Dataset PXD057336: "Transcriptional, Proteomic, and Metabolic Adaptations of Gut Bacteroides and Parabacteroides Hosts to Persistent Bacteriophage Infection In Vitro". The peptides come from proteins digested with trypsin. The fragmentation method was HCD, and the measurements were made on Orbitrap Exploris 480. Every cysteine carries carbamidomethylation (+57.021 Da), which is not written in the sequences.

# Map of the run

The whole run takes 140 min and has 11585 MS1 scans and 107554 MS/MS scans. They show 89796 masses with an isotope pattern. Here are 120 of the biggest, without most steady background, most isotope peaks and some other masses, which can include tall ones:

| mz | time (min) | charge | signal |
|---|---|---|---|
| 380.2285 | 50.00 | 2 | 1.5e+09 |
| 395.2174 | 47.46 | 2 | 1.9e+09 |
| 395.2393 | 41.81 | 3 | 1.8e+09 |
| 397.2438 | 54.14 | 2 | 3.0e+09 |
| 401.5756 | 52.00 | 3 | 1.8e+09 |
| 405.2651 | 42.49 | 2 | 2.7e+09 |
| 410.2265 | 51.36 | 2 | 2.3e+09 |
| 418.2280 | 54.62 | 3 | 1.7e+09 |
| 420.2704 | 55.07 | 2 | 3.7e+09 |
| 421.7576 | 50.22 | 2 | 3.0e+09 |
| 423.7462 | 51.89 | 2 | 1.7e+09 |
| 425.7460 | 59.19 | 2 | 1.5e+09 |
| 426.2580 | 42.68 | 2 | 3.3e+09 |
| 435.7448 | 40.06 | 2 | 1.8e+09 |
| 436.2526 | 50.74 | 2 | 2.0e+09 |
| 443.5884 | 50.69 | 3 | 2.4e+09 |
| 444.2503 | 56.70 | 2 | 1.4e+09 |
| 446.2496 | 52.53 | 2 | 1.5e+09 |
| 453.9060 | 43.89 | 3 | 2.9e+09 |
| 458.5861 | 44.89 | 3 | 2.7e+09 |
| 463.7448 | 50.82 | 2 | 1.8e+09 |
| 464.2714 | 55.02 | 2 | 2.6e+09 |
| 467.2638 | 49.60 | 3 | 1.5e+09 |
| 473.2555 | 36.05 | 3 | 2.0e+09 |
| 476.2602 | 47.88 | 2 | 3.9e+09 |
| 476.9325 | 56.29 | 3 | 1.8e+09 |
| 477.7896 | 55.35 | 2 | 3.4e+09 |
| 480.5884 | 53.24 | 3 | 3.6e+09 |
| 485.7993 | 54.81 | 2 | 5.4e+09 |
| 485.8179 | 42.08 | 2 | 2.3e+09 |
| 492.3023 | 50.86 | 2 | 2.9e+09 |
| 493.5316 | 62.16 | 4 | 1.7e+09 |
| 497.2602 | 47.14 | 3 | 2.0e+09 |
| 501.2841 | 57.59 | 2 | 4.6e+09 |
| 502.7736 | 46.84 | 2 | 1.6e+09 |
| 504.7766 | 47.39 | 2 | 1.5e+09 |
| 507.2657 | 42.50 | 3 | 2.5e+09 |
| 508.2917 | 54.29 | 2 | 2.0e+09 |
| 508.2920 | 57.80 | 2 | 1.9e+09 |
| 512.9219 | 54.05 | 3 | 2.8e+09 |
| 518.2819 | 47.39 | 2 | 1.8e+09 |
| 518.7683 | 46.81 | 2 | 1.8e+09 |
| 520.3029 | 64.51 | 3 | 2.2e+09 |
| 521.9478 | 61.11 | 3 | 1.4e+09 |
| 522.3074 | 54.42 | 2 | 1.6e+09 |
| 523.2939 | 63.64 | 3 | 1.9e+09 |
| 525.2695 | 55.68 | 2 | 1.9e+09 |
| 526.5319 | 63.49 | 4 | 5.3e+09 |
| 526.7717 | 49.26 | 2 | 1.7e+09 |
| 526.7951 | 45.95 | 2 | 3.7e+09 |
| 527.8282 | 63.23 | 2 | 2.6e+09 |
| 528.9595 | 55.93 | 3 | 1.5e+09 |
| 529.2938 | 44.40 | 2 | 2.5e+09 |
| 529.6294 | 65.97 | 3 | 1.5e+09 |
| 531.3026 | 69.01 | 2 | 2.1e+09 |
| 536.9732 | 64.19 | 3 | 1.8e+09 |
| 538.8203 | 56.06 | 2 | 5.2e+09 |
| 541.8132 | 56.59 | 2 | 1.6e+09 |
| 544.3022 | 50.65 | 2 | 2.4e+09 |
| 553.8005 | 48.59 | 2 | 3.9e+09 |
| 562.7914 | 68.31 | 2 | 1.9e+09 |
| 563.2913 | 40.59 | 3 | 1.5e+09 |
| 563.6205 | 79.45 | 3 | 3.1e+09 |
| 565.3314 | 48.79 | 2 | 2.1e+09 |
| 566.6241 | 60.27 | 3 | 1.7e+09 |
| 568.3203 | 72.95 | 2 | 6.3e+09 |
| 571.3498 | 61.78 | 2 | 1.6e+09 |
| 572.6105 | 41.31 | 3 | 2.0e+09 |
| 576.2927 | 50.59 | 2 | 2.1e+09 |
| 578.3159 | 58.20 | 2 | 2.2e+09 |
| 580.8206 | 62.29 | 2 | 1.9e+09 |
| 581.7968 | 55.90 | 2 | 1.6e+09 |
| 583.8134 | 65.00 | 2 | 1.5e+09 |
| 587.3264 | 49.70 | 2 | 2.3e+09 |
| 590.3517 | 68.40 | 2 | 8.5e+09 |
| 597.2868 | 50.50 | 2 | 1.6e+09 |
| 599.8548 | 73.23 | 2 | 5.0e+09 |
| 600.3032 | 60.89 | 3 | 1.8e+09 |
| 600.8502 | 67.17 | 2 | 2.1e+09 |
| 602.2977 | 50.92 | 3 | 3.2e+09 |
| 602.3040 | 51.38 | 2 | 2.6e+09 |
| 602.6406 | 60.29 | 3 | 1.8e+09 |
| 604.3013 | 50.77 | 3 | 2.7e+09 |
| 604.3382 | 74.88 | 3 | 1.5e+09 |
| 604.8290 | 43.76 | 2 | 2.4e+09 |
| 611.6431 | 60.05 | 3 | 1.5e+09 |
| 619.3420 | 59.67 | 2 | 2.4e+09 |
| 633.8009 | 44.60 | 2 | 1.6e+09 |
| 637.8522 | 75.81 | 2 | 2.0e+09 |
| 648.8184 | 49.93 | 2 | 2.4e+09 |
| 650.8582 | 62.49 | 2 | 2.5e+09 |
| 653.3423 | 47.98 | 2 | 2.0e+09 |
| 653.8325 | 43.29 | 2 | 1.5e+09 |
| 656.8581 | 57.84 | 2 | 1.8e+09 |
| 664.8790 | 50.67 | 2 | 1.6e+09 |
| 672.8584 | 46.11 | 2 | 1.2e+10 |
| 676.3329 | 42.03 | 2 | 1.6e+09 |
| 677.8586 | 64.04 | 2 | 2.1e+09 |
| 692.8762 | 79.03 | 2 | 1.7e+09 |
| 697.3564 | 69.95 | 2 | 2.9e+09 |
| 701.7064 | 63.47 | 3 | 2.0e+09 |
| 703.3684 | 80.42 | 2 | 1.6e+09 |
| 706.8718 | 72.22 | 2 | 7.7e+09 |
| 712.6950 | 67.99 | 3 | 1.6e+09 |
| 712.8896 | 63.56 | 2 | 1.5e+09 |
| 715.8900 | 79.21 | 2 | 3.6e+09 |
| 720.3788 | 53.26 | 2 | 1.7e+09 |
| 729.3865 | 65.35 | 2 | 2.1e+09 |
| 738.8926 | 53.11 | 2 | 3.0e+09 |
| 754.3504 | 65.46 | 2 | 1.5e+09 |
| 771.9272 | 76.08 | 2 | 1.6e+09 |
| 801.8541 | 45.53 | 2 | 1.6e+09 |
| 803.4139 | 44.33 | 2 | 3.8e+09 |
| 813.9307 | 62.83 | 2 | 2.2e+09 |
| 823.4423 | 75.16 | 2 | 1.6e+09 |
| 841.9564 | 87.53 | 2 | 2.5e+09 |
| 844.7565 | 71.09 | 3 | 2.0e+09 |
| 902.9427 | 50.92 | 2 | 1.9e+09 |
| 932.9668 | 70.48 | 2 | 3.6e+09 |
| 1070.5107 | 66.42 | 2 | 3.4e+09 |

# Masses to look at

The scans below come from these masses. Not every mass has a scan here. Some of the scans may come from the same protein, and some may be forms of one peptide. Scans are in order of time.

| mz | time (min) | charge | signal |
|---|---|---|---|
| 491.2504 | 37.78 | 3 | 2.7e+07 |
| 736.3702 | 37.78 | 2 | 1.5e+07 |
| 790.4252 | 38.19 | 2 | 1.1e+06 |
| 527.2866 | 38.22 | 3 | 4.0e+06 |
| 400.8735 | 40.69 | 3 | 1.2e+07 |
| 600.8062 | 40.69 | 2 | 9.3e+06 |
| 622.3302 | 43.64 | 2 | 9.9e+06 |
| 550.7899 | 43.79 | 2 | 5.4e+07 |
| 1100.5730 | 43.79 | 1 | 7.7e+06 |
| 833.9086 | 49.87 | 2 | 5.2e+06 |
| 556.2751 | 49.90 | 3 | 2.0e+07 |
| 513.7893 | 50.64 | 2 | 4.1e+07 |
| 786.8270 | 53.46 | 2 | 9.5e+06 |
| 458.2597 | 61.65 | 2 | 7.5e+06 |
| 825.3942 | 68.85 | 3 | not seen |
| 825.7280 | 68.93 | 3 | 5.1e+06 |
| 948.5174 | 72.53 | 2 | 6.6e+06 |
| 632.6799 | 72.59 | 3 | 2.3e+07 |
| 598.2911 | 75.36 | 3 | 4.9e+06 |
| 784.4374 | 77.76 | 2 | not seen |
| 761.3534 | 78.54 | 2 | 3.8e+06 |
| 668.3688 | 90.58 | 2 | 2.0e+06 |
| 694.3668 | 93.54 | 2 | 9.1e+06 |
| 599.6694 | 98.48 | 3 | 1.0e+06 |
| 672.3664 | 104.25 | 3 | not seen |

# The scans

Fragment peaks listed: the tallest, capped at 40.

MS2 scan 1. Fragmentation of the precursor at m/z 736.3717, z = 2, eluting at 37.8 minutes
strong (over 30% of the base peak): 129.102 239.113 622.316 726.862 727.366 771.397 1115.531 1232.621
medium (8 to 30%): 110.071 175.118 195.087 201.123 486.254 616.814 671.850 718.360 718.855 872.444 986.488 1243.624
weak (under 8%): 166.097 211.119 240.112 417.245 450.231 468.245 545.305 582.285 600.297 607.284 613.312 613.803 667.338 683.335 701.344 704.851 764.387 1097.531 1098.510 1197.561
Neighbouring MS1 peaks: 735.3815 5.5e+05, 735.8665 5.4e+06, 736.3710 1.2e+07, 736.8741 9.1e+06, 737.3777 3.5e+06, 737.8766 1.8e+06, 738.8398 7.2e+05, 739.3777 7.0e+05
Labelled peaks:
  175.118 y(1)+ +R
  417.245 y(3)+ +LE
  545.305 y(4)+ +Q
  771.397 y(6)+ +PE
  872.444 y(7)+ +T
  986.488 y(8)+ +N
  1115.531 y(9)+ +E
  1243.624 y(10)+ +K
  622.316 y(10)++
  671.850 y(11)++ +V
  486.254 b(4)+
  600.297 b(5)+ +N
  701.344 b(6)+ +T
  1098.510 y(9)-NH3+
  613.312 y(10)-H2O++
  613.803 y(10)-NH3++
  468.245 b(4)-H2O+
  582.285 b(5)-H2O+
  683.335 b(6)-H2O+
  201.123 a(2)+
  727.366 p-H2O++
Possible sequences:
1. EVKENTPEQLER - 99%
Protein: Pyruvate formate-lyase-activating enzyme (pflA, A0AAQ0LQ68, Bacteroides intestinalis)

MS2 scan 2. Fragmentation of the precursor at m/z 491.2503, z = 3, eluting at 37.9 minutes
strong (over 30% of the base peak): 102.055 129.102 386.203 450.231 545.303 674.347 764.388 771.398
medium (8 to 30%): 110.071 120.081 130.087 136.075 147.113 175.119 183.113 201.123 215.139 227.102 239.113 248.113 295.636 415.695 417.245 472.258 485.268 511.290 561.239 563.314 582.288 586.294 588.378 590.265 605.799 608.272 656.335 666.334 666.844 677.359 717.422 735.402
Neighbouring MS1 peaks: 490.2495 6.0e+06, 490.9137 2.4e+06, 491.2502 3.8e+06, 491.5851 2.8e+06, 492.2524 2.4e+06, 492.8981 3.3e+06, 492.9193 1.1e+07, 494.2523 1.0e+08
The same neutral mass as scan 1, at another charge and at about the same time. Recurring here: scan 1's y(1)+, y(3)+, y(4)+ and y(6)+.
Labelled peaks:
  175.119 y(1)+ +R
  417.245 y(3)+ +LE
  545.303 y(4)+ +Q
  674.347 y(5)+ +E
  771.398 y(6)+ +P
  386.203 y(6)++
  656.335 y(5)-H2O+
  582.288 b(5)-H2O+
  102.055 a(1)+
  201.123 a(2)+
Possible sequences:
1. EVKENTPEQLER - 90%
Protein: Pyruvate formate-lyase-activating enzyme (pflA, A0AAQ0LQ68, Bacteroides intestinalis)
Likely co-fragmented peptide: HTPGNTVSNLSSTR, 3+, precursor 490.91. Ions: b(2)+ 239.113, y(4)+ 450.231, y(5)+ 563.314, y(6)+ 677.359, y(7)+ 764.388

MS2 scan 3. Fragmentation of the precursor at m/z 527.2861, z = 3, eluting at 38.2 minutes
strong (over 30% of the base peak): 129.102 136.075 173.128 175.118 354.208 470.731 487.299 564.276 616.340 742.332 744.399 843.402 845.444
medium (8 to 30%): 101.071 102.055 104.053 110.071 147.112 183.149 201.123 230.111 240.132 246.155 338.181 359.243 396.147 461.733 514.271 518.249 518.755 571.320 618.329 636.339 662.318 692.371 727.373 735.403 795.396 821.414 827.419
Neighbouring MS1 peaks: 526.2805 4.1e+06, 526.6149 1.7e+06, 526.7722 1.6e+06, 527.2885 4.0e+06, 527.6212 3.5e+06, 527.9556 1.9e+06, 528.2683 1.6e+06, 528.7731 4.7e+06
Labelled peaks:
  175.118 y(1)+ +R
  246.155 y(2)+ +A
  359.243 y(3)+ +L
  487.299 y(4)+ +Q
  616.340 y(5)+ +E
  744.399 y(6)+ +Q
  845.444 y(7)+ +T
  129.102 b(2)++ +KK
  636.339 b(5)+ +DYT
  735.403 b(6)+ +V
  727.373 y(6)-NH3+
  618.329 b(5)-H2O+
  173.128 internal TV-CO
  201.123 internal TV
  230.111 internal TQ
  101.071 imm Q
  102.055 imm E
  136.075 imm Y
Possible sequences:
1. KKDYTVTQEQLAR - 99%
Protein: ArsR family transcriptional regulator (DWX27_11185, A0AAQ0LMQ5, Bacteroides intestinalis)

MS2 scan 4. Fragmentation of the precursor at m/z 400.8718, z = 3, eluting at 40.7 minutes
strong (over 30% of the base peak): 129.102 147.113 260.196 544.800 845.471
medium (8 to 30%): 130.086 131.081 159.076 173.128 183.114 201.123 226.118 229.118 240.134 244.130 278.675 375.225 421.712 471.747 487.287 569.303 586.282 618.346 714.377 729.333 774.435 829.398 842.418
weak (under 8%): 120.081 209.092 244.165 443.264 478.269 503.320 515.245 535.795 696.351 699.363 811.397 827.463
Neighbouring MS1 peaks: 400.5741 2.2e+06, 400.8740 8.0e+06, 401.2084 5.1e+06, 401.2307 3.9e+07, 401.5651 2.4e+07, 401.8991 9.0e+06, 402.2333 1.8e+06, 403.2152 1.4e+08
Labelled peaks:
  147.113 y(1)+ +K
  375.225 y(3)+ +EV
  569.303 y(5)+ +GH
  729.333 y(6)+ +C
  842.418 y(7)+ +L
  421.712 y(7)++
  159.076 b(2)+ +TG
  129.102 y(1)-H2O+
  130.086 y(1)-NH3+
  131.081 a(2)+
Possible sequences:
1. TGSLLCGHEVK - 99%
Protein: LruC domain-containing protein (BILFYP9_02178, A0A6N2UM53, Bacteroides intestinalis)

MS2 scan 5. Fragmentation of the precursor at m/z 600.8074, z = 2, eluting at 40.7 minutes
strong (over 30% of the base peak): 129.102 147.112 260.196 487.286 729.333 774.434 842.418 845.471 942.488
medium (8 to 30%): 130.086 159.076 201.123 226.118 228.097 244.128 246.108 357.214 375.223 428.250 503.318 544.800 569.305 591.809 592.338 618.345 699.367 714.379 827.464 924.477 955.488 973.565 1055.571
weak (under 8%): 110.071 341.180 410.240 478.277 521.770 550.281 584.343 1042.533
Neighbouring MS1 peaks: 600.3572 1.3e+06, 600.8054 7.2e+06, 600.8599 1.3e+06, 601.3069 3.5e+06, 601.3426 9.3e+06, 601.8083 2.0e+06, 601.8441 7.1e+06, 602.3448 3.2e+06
The same neutral mass as scan 4, at another charge and at about the same time. Shared peaks include scan 4's b(2)+, y(1)+, y(3)+, y(5)+, y(6)+ and y(7)+.
Labelled peaks:
  147.112 y(1)+ +K
  375.223 y(3)+ +EV
  569.305 y(5)+ +GH
  729.333 y(6)+ +C
  842.418 y(7)+ +L
  1042.533 y(9)+ +SL
  521.770 y(9)++
  550.281 y(10)++ +G
  159.076 b(2)+ +TG
  246.108 b(3)+ +S
  129.102 y(1)-H2O+
  130.086 y(1)-NH3+
  357.214 y(3)-H2O+
  228.097 b(3)-H2O+
  341.180 b(4)-H2O+
  110.071 imm H
Possible sequences:
1. TGSLLCGHEVK - 99%
Protein: LruC domain-containing protein (BILFYP9_02178, A0A6N2UM53, Bacteroides intestinalis)

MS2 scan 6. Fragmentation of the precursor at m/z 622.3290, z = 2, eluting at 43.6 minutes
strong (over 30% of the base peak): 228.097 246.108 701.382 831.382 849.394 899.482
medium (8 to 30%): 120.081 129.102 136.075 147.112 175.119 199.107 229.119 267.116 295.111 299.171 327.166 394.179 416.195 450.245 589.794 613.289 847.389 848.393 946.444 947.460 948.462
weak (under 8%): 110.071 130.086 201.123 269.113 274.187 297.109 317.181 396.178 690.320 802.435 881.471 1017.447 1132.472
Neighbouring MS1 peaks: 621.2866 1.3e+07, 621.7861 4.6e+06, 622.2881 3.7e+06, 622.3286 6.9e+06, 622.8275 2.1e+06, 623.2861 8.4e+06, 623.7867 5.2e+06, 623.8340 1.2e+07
Labelled peaks:
  147.112 y(1)+ +K
  701.382 y(6)+
  802.435 y(7)+ +T
  899.482 y(8)+ +P
  450.245 y(8)++
  246.108 b(3)+ +SGT
  129.102 y(1)-H2O+
  130.086 y(1)-NH3+
  881.471 y(8)-H2O+
  228.097 b(3)-H2O+
  327.166 b(4)-H2O+
  199.107 internal PT
  201.123 internal TV
Possible sequences:
1. SGTVPTPETVQK - 90%
Protein: LruC domain-containing protein (BILFYP9_02178, A0A6N2UM53, Bacteroides intestinalis)

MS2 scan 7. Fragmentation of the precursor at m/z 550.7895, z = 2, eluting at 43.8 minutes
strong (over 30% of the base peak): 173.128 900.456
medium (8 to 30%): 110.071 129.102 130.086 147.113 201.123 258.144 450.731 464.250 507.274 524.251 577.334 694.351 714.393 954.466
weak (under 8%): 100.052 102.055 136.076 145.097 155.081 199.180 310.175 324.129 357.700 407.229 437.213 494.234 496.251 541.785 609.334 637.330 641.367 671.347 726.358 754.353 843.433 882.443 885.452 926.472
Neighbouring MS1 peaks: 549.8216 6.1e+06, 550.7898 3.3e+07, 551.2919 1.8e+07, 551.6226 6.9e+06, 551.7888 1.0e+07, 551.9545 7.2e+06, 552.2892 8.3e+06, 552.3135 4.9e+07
Labelled peaks:
  147.113 y(1)+ +K
  310.175 y(2)+ +Y
  407.229 y(3)+ +P
  464.250 y(4)+ +G
  577.334 y(5)+ +L
  714.393 y(6)+ +H
  357.700 y(6)++
  843.433 y(7)+ +E
  900.456 y(8)+ +G
  450.731 y(8)++
  507.274 y(9)++ +L
  201.123 b(2)+ +SL
  258.144 b(3)+ +G
  524.251 b(5)+ +EH
  637.330 b(6)+ +L
  694.351 b(7)+ +G
  954.466 b(9)+ +PY
  129.102 y(1)-H2O+
  130.086 y(1)-NH3+
  882.443 y(8)-H2O+
  173.128 a(2)+
  496.251 a(5)+
  609.334 a(6)+
  926.472 a(9)+
  541.785 p-H2O++
  155.081 internal GP
  324.129 internal GEH
  437.213 internal LGEH
  102.055 imm E
  110.071 imm H
  136.076 imm Y
Possible sequences:
1. SLGEHLGPYK - 99%
Protein: Pyruvate formate-lyase-activating enzyme (pflA, A0AAQ0LQ68, Bacteroides intestinalis)

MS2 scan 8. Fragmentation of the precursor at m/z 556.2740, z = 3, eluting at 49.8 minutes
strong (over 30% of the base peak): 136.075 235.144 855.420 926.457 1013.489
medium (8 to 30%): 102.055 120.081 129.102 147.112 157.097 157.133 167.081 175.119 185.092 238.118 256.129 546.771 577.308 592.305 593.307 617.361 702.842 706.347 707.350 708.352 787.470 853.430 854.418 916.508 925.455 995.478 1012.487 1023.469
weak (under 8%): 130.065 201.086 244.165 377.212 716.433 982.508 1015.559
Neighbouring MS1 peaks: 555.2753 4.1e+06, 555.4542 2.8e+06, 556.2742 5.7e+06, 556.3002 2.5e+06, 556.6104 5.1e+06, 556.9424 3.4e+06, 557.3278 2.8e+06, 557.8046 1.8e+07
Labelled peaks:
  147.112 y(1)+ +K
  617.361 y(5)+
  716.433 y(6)+ +V
  787.470 y(7)+ +A
  916.508 y(8)+ +E
  702.842 y(12)++
  129.102 y(1)-H2O+
  235.144 a(2)+
  102.055 imm E
  136.075 imm Y
Possible sequences:
1. YVDNCVEAVDNLKK - 99%
Protein: RNA methyltransferase, TrmH family (DW712_22020, A0A139LIQ2, Bacteroides intestinalis)

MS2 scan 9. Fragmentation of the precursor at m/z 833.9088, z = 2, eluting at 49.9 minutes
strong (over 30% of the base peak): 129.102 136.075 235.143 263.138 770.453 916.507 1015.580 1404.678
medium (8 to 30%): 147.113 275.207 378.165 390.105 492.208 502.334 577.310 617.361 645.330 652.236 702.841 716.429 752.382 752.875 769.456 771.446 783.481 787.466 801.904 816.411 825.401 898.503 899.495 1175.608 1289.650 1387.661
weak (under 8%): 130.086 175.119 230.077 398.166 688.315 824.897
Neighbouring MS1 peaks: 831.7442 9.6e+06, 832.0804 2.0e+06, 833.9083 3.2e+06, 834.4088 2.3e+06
The same neutral mass as scan 8, in a different charge state and at about the same time. Shared peaks include that scan's y(1)+, y(5)+, y(6)+, y(7)+, y(8)+ and y(12)++.
Labelled peaks:
  147.113 y(1)+ +K
  275.207 y(2)+ +K
  502.334 y(4)+ +NL
  617.361 y(5)+ +D
  716.429 y(6)+ +V
  787.466 y(7)+ +A
  916.507 y(8)+ +E
  1015.580 y(9)+ +V
  1175.608 y(10)+ +C
  1289.650 y(11)+ +N
  645.330 y(11)++
  1404.678 y(12)+ +D
  702.841 y(12)++
  752.382 y(13)++ +V
  263.138 b(2)+ +YV
  378.165 b(3)+ +D
  492.208 b(4)+ +N
  652.236 b(5)+ +C
  129.102 y(1)-H2O+
  130.086 y(1)-NH3+
  769.456 y(7)-H2O+
  898.503 y(8)-H2O+
  1387.661 y(12)-NH3+
  235.143 a(2)+
  824.897 p-H2O++
  825.401 p-NH3++
  230.077 internal DN
  390.105 internal DNC
  136.075 imm Y
Possible sequences:
1. YVDNCVEAVDNLKK - 99%
Protein: RNA methyltransferase, TrmH family (DW712_22020, A0A139LIQ2, Bacteroides intestinalis)

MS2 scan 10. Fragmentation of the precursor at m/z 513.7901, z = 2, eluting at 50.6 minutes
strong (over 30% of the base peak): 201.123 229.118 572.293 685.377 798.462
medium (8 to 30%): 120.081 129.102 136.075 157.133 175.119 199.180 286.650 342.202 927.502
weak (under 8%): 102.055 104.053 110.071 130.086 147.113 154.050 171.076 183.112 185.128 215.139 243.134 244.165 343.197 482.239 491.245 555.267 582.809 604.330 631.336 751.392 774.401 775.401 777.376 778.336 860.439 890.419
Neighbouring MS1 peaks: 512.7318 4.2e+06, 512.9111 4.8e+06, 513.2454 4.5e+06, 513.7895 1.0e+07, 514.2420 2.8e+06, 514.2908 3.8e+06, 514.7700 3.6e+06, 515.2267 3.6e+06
Labelled peaks:
  175.119 y(1)+ +R
  572.293 y(4)+ +PYH
  286.650 y(4)++
  685.377 y(5)+ +L
  798.462 y(6)+ +I
  927.502 y(7)+ +E
  229.118 b(2)+ +VE
  342.202 b(3)+ +I
  555.267 y(4)-NH3+
  201.123 a(2)+
  215.139 internal EI-CO
  243.134 internal EI
  102.055 imm E
  110.071 imm H
  136.075 imm Y
Possible sequences:
1. VEILPYHR - 99%
Protein: Pyruvate formate-lyase-activating enzyme (pflA, A0AAQ0LQ68, Bacteroides intestinalis)

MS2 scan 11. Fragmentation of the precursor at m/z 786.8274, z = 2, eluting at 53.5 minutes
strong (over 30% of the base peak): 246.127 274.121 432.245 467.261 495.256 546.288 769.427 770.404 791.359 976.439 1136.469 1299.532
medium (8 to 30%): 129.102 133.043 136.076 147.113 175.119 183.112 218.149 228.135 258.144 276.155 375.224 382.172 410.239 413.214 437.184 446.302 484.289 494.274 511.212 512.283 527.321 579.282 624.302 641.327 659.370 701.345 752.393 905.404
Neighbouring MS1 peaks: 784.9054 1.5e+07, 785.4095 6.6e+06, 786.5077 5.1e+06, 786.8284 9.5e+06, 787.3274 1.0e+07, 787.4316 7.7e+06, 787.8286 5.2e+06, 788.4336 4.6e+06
Labelled peaks:
  147.113 y(1)+ +K
  218.149 y(2)+ +A
  579.282 y(5)+ +TME
  791.359 y(7)+ +PD
  905.404 y(8)+ +N
  976.439 y(9)+ +A
  1136.469 y(10)+ +C
  1299.532 y(11)+ +Y
  274.121 b(2)+ +CL
  437.184 b(3)+ +Y
  129.102 y(1)-H2O+
  133.043 a(1)+
  246.127 a(2)+
  136.076 imm Y
Possible sequences:
1. CLYCANPDTMEAK - 99%
Protein: Pyruvate formate-lyase-activating enzyme (pflA, A0AAQ0LQ68, Bacteroides intestinalis)

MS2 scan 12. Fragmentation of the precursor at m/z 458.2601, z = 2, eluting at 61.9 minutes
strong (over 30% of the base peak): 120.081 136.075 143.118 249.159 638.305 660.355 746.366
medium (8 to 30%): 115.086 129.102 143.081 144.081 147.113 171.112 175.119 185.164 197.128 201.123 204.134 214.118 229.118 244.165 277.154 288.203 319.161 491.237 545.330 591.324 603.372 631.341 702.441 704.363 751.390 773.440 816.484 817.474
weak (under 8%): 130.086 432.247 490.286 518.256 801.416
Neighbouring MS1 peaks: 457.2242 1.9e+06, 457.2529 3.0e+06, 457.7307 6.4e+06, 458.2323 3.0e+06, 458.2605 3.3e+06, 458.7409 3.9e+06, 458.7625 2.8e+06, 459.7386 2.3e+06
Labelled peaks:
  147.113 y(1)+ +K
  204.134 y(2)+ +G
  319.161 y(3)+ +D
  432.247 y(4)+ +I
  545.330 y(5)+ +L
  660.355 y(6)+ +D
  773.440 y(7)+ +I
  143.081 b(2)+ +AA
  129.102 y(1)-H2O+
  130.086 y(1)-NH3+
  115.086 a(2)+
Possible sequences:
1. AAIDLIDGK - 99%
Protein: Putative CtpA-like serine protease (BILFYP9_00692, A0A6N2RPI5, Bacteroides intestinalis)

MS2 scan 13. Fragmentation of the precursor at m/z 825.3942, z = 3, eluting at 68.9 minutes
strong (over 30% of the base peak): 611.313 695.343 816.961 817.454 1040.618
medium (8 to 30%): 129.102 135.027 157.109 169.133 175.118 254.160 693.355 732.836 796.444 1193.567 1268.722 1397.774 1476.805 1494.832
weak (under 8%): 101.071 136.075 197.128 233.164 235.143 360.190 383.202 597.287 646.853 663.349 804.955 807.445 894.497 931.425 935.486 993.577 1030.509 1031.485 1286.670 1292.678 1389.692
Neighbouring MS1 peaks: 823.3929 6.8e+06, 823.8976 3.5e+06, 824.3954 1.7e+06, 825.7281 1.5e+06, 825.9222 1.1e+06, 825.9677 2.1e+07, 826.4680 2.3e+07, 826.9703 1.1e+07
Labelled peaks:
  693.355 y(6)+
  935.486 y(8)+ +EI
  129.102 a(2)+
  101.071 imm Q
  136.075 imm Y
Possible sequences:
1. GVQQEVIDHSDGCIEIPQYGTK with an M+1 precursor - 60%
Protein: RNA methyltransferase, TrmH family (DW712_22020, A0A139LIQ2, Bacteroides intestinalis), if the peptide is right

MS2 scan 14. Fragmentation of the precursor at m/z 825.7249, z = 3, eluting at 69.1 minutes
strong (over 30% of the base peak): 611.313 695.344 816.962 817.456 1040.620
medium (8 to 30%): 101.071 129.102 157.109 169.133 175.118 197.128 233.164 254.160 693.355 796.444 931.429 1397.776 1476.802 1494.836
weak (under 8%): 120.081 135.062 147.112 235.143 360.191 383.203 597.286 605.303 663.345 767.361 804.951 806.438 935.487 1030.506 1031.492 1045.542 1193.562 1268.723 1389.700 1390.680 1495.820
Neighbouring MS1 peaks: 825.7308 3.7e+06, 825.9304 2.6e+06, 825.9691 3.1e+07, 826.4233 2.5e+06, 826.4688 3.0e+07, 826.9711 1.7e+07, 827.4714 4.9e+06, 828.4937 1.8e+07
Labelled peaks:
  147.112 y(1)+ +K
  693.355 y(6)+
  806.438 y(7)+ +I
  935.487 y(8)+ +E
  129.102 a(2)+
  101.071 imm Q
Possible sequences:
1. GVQQEVIDHSDGCIEIPQYGTK with an M+2 precursor - 45%
2. GVQQ(deam)EVIDHSDGCIEIPQYGTK with an M+1 precursor - 5%
3. GVQ(deam)QEVIDHSDGCIEIPQYGTK with an M+1 precursor - 5%
Deamidation and a 13C precursor both add about 1 Da.
Protein: RNA methyltransferase, TrmH family (DW712_22020, A0A139LIQ2, Bacteroides intestinalis), if the peptide is right

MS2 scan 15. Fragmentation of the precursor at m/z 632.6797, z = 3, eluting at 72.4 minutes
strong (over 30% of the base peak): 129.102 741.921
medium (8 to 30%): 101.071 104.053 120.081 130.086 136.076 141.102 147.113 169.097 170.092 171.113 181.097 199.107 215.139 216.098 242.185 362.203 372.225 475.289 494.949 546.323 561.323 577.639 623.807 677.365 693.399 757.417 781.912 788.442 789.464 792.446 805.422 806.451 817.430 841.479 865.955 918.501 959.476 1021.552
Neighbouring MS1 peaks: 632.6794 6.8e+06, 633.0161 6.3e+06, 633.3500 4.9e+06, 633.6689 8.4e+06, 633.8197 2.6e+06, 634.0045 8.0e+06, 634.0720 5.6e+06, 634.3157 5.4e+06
Labelled peaks:
  147.113 y(1)+ +K
  362.203 y(3)+ +SQ
  475.289 y(4)+ +I
  546.323 y(5)+ +A
  677.365 y(6)+ +M
  805.422 y(7)+ +Q
  918.501 y(8)+ +L
  693.399 y(12)++
  741.921 y(13)++ +P
  792.446 y(14)++ +T
  216.098 b(3)+ +GGT
  129.102 y(1)-H2O+
  130.086 y(1)-NH3+
  171.113 internal TP-CO
  181.097 internal TP-H2O
  199.107 internal TP
  101.071 imm Q
  104.053 imm M
Possible sequences:
1. GGTPTPPKEILQMAISQK - 99%
Protein: Pyruvate formate-lyase-activating enzyme (pflA, A0AAQ0LQ68, Bacteroides intestinalis)

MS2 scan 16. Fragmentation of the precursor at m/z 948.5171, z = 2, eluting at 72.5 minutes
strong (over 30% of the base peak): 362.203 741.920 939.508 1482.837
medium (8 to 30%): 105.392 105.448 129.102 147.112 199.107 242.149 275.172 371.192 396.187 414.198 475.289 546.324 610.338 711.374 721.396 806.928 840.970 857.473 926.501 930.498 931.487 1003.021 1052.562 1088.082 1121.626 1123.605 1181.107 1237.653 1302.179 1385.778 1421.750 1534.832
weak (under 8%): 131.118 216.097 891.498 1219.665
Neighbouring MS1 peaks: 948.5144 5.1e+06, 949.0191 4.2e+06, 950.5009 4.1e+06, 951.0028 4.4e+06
The same neutral mass as scan 15, at another charge and at about the same time. Recurring here: that scan's b(3)+, y(1)+, y(3)+, y(4)+, y(5)+ and y(13)++.
Labelled peaks:
  147.112 y(1)+ +K
  275.172 y(2)+ +Q
  362.203 y(3)+ +S
  475.289 y(4)+ +I
  546.324 y(5)+ +A
  1385.778 y(12)+
  1482.837 y(13)+ +P
  741.920 y(13)++
  840.970 y(15)++ +PT
  891.498 y(16)++ +T
  216.097 b(3)+ +GGT
  414.198 b(5)+ +PT
  1219.665 b(12)+
  610.338 b(12)++
  1421.750 b(14)+ +MA
  711.374 b(14)++
  1534.832 b(15)+ +I
  129.102 y(1)-H2O+
  396.187 b(5)-H2O+
  939.508 p-H2O++
  199.107 internal TP
  242.149 internal LQ
Possible sequences:
1. GGTPTPPKEILQMAISQK - 99%
Protein: Pyruvate formate-lyase-activating enzyme (pflA, A0AAQ0LQ68, Bacteroides intestinalis)

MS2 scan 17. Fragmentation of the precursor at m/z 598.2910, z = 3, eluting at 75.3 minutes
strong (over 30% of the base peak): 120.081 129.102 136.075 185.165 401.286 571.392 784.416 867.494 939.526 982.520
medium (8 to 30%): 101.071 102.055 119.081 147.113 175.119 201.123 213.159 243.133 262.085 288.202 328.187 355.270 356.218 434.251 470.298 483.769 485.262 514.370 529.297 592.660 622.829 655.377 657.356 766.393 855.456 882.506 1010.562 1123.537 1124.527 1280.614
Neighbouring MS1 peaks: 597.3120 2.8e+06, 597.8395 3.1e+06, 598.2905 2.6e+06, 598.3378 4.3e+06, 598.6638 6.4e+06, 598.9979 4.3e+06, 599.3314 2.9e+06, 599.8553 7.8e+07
Labelled peaks:
  147.113 y(1)+ +K
  766.393 y(13)++
  262.085 b(2)+ +TC
  129.102 y(1)-H2O+
  201.123 y(2)-NH3+
  102.055 imm E
  120.081 imm F
  136.075 imm Y
Possible sequences:
1. TCYFGDIHEELPIAK - 60%
Protein: ArsR family transcriptional regulator (DWX27_11185, A0AAQ0LMQ5, Bacteroides intestinalis), if the peptide is right
Likely co-fragmented peptide: VIDPLGAPLDGK, 2+, precursor 597.84. Ions: b(2)+ 213.159, b(3)+ 328.187, y(5)+ 529.297, y(7)+ 657.356, y(9)+ 867.494, y(10)+ 982.520

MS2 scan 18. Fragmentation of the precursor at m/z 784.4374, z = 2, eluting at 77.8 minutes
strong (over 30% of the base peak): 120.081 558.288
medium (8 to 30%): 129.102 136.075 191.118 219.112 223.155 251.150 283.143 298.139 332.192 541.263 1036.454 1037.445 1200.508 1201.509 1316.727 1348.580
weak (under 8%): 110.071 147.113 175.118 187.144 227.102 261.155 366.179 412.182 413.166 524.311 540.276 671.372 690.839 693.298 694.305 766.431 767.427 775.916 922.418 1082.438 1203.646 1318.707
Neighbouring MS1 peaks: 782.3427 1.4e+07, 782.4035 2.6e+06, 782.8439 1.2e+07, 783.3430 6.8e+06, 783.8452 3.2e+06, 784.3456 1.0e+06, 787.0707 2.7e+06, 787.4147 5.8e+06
Labelled peaks:
  147.113 y(1)+ +K
  1203.646 y(12)+
  1316.727 y(13)+ +L
  251.150 b(2)+ +HI
  129.102 y(1)-H2O+
  223.155 a(2)+
  110.071 imm H
Possible sequences:
1. HILGEAGLTMANIVK with an M+1 precursor - 60%
Protein: Enamine/imine deaminase (ridA, A0A6N2VZE5, Bacteroides intestinalis), if the peptide is right

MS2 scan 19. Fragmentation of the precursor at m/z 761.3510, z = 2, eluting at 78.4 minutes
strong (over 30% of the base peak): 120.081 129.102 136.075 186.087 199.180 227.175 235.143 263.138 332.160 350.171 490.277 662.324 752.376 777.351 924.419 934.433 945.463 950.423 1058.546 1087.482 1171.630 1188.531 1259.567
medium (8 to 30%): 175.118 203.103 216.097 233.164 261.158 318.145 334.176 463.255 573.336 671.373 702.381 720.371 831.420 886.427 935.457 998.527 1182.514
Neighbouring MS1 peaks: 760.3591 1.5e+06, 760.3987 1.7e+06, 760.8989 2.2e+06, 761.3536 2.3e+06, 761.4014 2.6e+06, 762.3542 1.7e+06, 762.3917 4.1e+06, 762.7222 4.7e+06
Labelled peaks:
  175.118 y(1)+ +R
  490.277 y(4)+ +FPA
  662.324 y(6)+ +GD
  777.351 y(7)+ +D
  924.419 y(8)+ +F
  1087.482 y(9)+ +Y
  1188.531 y(10)+ +T
  1259.567 y(11)+ +A
  263.138 b(2)+ +VY
  334.176 b(3)+ +A
  235.143 a(2)+
  120.081 imm F
  136.075 imm Y
Possible sequences:
1. VYATYFDGDFPAR - 99%
Protein: Enamine/imine deaminase (ridA, A0A6N2VZE5, Bacteroides intestinalis)

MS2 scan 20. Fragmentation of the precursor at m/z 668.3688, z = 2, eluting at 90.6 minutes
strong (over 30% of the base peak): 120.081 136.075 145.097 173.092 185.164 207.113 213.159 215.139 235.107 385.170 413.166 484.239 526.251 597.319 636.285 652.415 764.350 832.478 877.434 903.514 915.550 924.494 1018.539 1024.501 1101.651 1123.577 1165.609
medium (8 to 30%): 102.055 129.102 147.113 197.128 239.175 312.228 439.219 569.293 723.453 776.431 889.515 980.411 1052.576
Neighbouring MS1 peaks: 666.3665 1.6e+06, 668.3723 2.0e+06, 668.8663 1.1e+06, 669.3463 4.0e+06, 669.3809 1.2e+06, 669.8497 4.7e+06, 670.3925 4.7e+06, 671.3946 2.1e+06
Labelled peaks:
  636.285 y(5)+
  764.350 y(6)+ +Q
  877.434 y(7)+ +L
  439.219 y(7)++
  1024.501 y(8)+ +F
  1123.577 y(9)+ +V
  213.159 b(2)+ +LV
  312.228 b(3)+ +V
  185.164 a(2)+
  120.081 imm F
Possible sequences:
1. LVVFLQGCPFR - 99%
Protein: Pyruvate formate-lyase-activating enzyme (pflA, A0AAQ0LQ68, Bacteroides intestinalis)

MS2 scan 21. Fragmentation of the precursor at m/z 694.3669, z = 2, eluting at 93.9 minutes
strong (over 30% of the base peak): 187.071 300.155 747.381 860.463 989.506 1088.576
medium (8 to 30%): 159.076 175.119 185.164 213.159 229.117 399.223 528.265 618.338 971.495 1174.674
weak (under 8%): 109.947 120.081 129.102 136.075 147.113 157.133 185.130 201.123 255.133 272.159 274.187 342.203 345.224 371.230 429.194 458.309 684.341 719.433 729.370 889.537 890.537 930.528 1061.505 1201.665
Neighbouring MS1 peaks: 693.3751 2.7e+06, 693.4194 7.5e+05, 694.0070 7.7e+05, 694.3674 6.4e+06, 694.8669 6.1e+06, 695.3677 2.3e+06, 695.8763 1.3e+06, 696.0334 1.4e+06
Labelled peaks:
  175.119 y(1)+ +R
  274.187 y(2)+ +V
  345.224 y(3)+ +A
  458.309 y(4)+ +I
  618.338 y(5)+ +C
  747.381 y(6)+ +E
  860.463 y(7)+ +I
  989.506 y(8)+ +E
  1088.576 y(9)+ +V
  1201.665 y(10)+ +L
  187.071 b(2)+ +DA
  300.155 b(3)+ +L
  399.223 b(4)+ +V
  528.265 b(5)+ +E
  729.370 y(6)-H2O+
  971.495 y(8)-H2O+
  159.076 a(2)+
  272.159 a(3)+
  371.230 a(4)+
  185.164 internal LV-CO
  201.123 internal VE-CO
  213.159 internal LV
  229.117 internal VE
  342.203 internal LVE
Possible sequences:
1. DALVEIECIAVR - 99%
Protein: Enamine/imine deaminase (ridA, A0A6N2VZE5, Bacteroides intestinalis)

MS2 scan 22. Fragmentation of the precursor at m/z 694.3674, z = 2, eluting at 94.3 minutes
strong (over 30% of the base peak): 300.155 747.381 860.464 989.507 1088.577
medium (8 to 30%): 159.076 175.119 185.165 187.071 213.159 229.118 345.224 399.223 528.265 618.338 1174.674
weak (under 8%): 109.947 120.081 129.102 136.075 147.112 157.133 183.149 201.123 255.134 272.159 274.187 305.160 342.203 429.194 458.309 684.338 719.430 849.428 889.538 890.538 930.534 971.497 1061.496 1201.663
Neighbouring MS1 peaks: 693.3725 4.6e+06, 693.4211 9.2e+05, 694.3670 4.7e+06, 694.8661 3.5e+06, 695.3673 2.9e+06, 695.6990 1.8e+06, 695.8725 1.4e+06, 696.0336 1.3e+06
Same precursor as scan 21 and at about the same time. The peaks in common include that scan's y(3)+, y(4)+, y(5)+, y(6)+, y(7)+, y(8)+, y(9)+ and y(10)+.
Labelled peaks:
  175.119 y(1)+ +R
  274.187 y(2)+ +V
  345.224 y(3)+ +A
  458.309 y(4)+ +I
  618.338 y(5)+ +C
  747.381 y(6)+ +E
  860.464 y(7)+ +I
  989.507 y(8)+ +E
  1088.577 y(9)+ +V
  1201.663 y(10)+ +L
  187.071 b(2)+ +DA
  300.155 b(3)+ +L
  399.223 b(4)+ +V
  528.265 b(5)+ +E
  971.497 y(8)-H2O+
  159.076 a(2)+
  272.159 a(3)+
  185.165 internal LV-CO
  201.123 internal VE-CO
  213.159 internal LV
  229.118 internal VE
  342.203 internal LVE
Possible sequences:
1. DALVEIECIAVR - 99%
Protein: Enamine/imine deaminase (ridA, A0A6N2VZE5, Bacteroides intestinalis)

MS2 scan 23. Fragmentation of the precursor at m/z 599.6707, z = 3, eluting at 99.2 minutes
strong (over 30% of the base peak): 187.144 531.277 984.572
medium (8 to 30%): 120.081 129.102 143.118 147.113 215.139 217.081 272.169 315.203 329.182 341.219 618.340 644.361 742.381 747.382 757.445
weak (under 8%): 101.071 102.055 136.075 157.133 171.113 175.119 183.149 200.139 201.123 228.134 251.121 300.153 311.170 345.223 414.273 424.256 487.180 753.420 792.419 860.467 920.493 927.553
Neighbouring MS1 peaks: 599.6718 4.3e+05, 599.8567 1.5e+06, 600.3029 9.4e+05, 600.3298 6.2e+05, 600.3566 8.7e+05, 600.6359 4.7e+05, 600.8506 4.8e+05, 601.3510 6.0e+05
Compared with scan 22, the neutral mass is about 409.27 Da heavier. Recurring here: that scan's y(1)+, y(3)+, y(5)+, y(6)+ and y(7)+.
Labelled peaks:
  175.119 y(1)+ +R
  345.223 y(3)+ +AV
  618.340 y(5)+ +CI
  747.382 y(6)+ +E
  860.467 y(7)+ +I
  157.133 a(2)+
  102.055 imm E
Possible sequences:
1. ALPKDALVEIECIAVR - 90%
Protein: Enamine/imine deaminase (ridA, A0A6N2VZE5, Bacteroides intestinalis)
Likely co-fragmented peptide: TIGGIIIPDTAK, 2+, precursor 599.85. Ions: y(1)+ 147.113, b(2)+ 215.139, b(4)+ 329.182, y(5)+ 531.277, y(6)+ 644.361, y(7)+ 757.445, y(9)+ 927.553, y(10)+ 984.572

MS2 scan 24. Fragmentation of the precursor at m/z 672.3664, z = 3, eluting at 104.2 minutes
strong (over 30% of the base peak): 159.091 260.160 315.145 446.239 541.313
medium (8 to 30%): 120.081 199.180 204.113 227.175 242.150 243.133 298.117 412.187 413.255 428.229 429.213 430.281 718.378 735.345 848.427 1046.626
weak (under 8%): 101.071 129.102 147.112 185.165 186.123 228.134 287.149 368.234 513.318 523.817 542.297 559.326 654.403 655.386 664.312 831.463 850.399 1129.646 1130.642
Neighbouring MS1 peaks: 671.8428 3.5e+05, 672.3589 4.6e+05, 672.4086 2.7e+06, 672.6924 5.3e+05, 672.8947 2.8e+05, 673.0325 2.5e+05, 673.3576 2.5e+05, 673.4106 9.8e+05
Labelled peaks: none made
Possible sequences: not identified

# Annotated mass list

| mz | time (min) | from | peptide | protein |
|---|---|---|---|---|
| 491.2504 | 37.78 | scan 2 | EVKENTPEQLER | pflA |
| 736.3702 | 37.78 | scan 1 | EVKENTPEQLER | pflA |
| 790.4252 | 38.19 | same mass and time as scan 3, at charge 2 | KKDYTVTQEQLAR | ArsR family transcriptional regulator (A0AAQ0LMQ5) |
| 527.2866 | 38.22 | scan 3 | KKDYTVTQEQLAR | ArsR family transcriptional regulator (A0AAQ0LMQ5) |
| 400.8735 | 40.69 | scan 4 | TGSLLCGHEVK | LruC domain-containing protein (A0A6N2UM53) |
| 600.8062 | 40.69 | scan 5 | TGSLLCGHEVK | LruC domain-containing protein (A0A6N2UM53) |
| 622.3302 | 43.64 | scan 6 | SGTVPTPETVQK | LruC domain-containing protein (A0A6N2UM53) |
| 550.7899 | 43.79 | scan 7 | SLGEHLGPYK | pflA |
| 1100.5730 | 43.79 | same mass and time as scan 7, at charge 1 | SLGEHLGPYK | pflA |
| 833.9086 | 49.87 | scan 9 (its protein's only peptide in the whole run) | YVDNCVEAVDNLKK | RNA methyltransferase, TrmH family (A0A139LIQ2) (rests on one peptide) |
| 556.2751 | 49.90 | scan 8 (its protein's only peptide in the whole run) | YVDNCVEAVDNLKK | RNA methyltransferase, TrmH family (A0A139LIQ2) (rests on one peptide) |
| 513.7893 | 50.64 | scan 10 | VEILPYHR | pflA |
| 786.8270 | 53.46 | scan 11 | CLYCANPDTMEAK | pflA |
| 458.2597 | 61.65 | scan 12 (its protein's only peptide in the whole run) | AAIDLIDGK | Putative CtpA-like serine protease (A0A6N2RPI5) (rests on one peptide) |
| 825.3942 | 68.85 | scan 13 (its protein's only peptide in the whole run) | GVQQEVIDHSDGCIEIPQYGTK with an M+1 precursor (uncertain) | RNA methyltransferase, TrmH family (A0A139LIQ2), if the peptide is right (rests on one peptide) |
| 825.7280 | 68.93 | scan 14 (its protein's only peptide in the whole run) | GVQQEVIDHSDGCIEIPQYGTK with an M+2 precursor (only a guess) | RNA methyltransferase, TrmH family (A0A139LIQ2), if the peptide is right (rests on one peptide) |
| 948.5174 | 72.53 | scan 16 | GGTPTPPKEILQMAISQK | pflA |
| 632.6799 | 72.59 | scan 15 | GGTPTPPKEILQMAISQK | pflA |
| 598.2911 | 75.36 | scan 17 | TCYFGDIHEELPIAK (uncertain) | ArsR family transcriptional regulator (A0AAQ0LMQ5), if the peptide is right |
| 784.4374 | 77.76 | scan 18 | HILGEAGLTMANIVK with an M+1 precursor (uncertain) | ridA, if the peptide is right |
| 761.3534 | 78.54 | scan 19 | VYATYFDGDFPAR | ridA |
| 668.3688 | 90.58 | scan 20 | LVVFLQGCPFR | pflA |
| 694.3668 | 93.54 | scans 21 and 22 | DALVEIECIAVR | ridA |
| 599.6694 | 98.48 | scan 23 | ALPKDALVEIECIAVR | ridA |
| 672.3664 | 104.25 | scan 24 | unassigned | - |

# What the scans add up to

- Scans 1, 2, 7, 10, 11, 15, 16 and 20: 6 peptides of Pyruvate formate-lyase-activating enzyme (pflA, A0AAQ0LQ68, Bacteroides intestinalis). These scans cover residues 20-61, 177-186, 191-198 and 215-226 of its 241 residues.
- Scans 4, 5 and 6: 2 peptides of LruC domain-containing protein (BILFYP9_02178, A0A6N2UM53, Bacteroides intestinalis). These scans cover residues 261-272 and 291-301 of its 641 residues.
- Scans 19, 21, 22 and 23: 3 peptides of Enamine/imine deaminase (ridA, A0A6N2VZE5, Bacteroides intestinalis). These scans cover residues 90-102 and 109-124 of its 124 residues. Scan 18 may belong here too.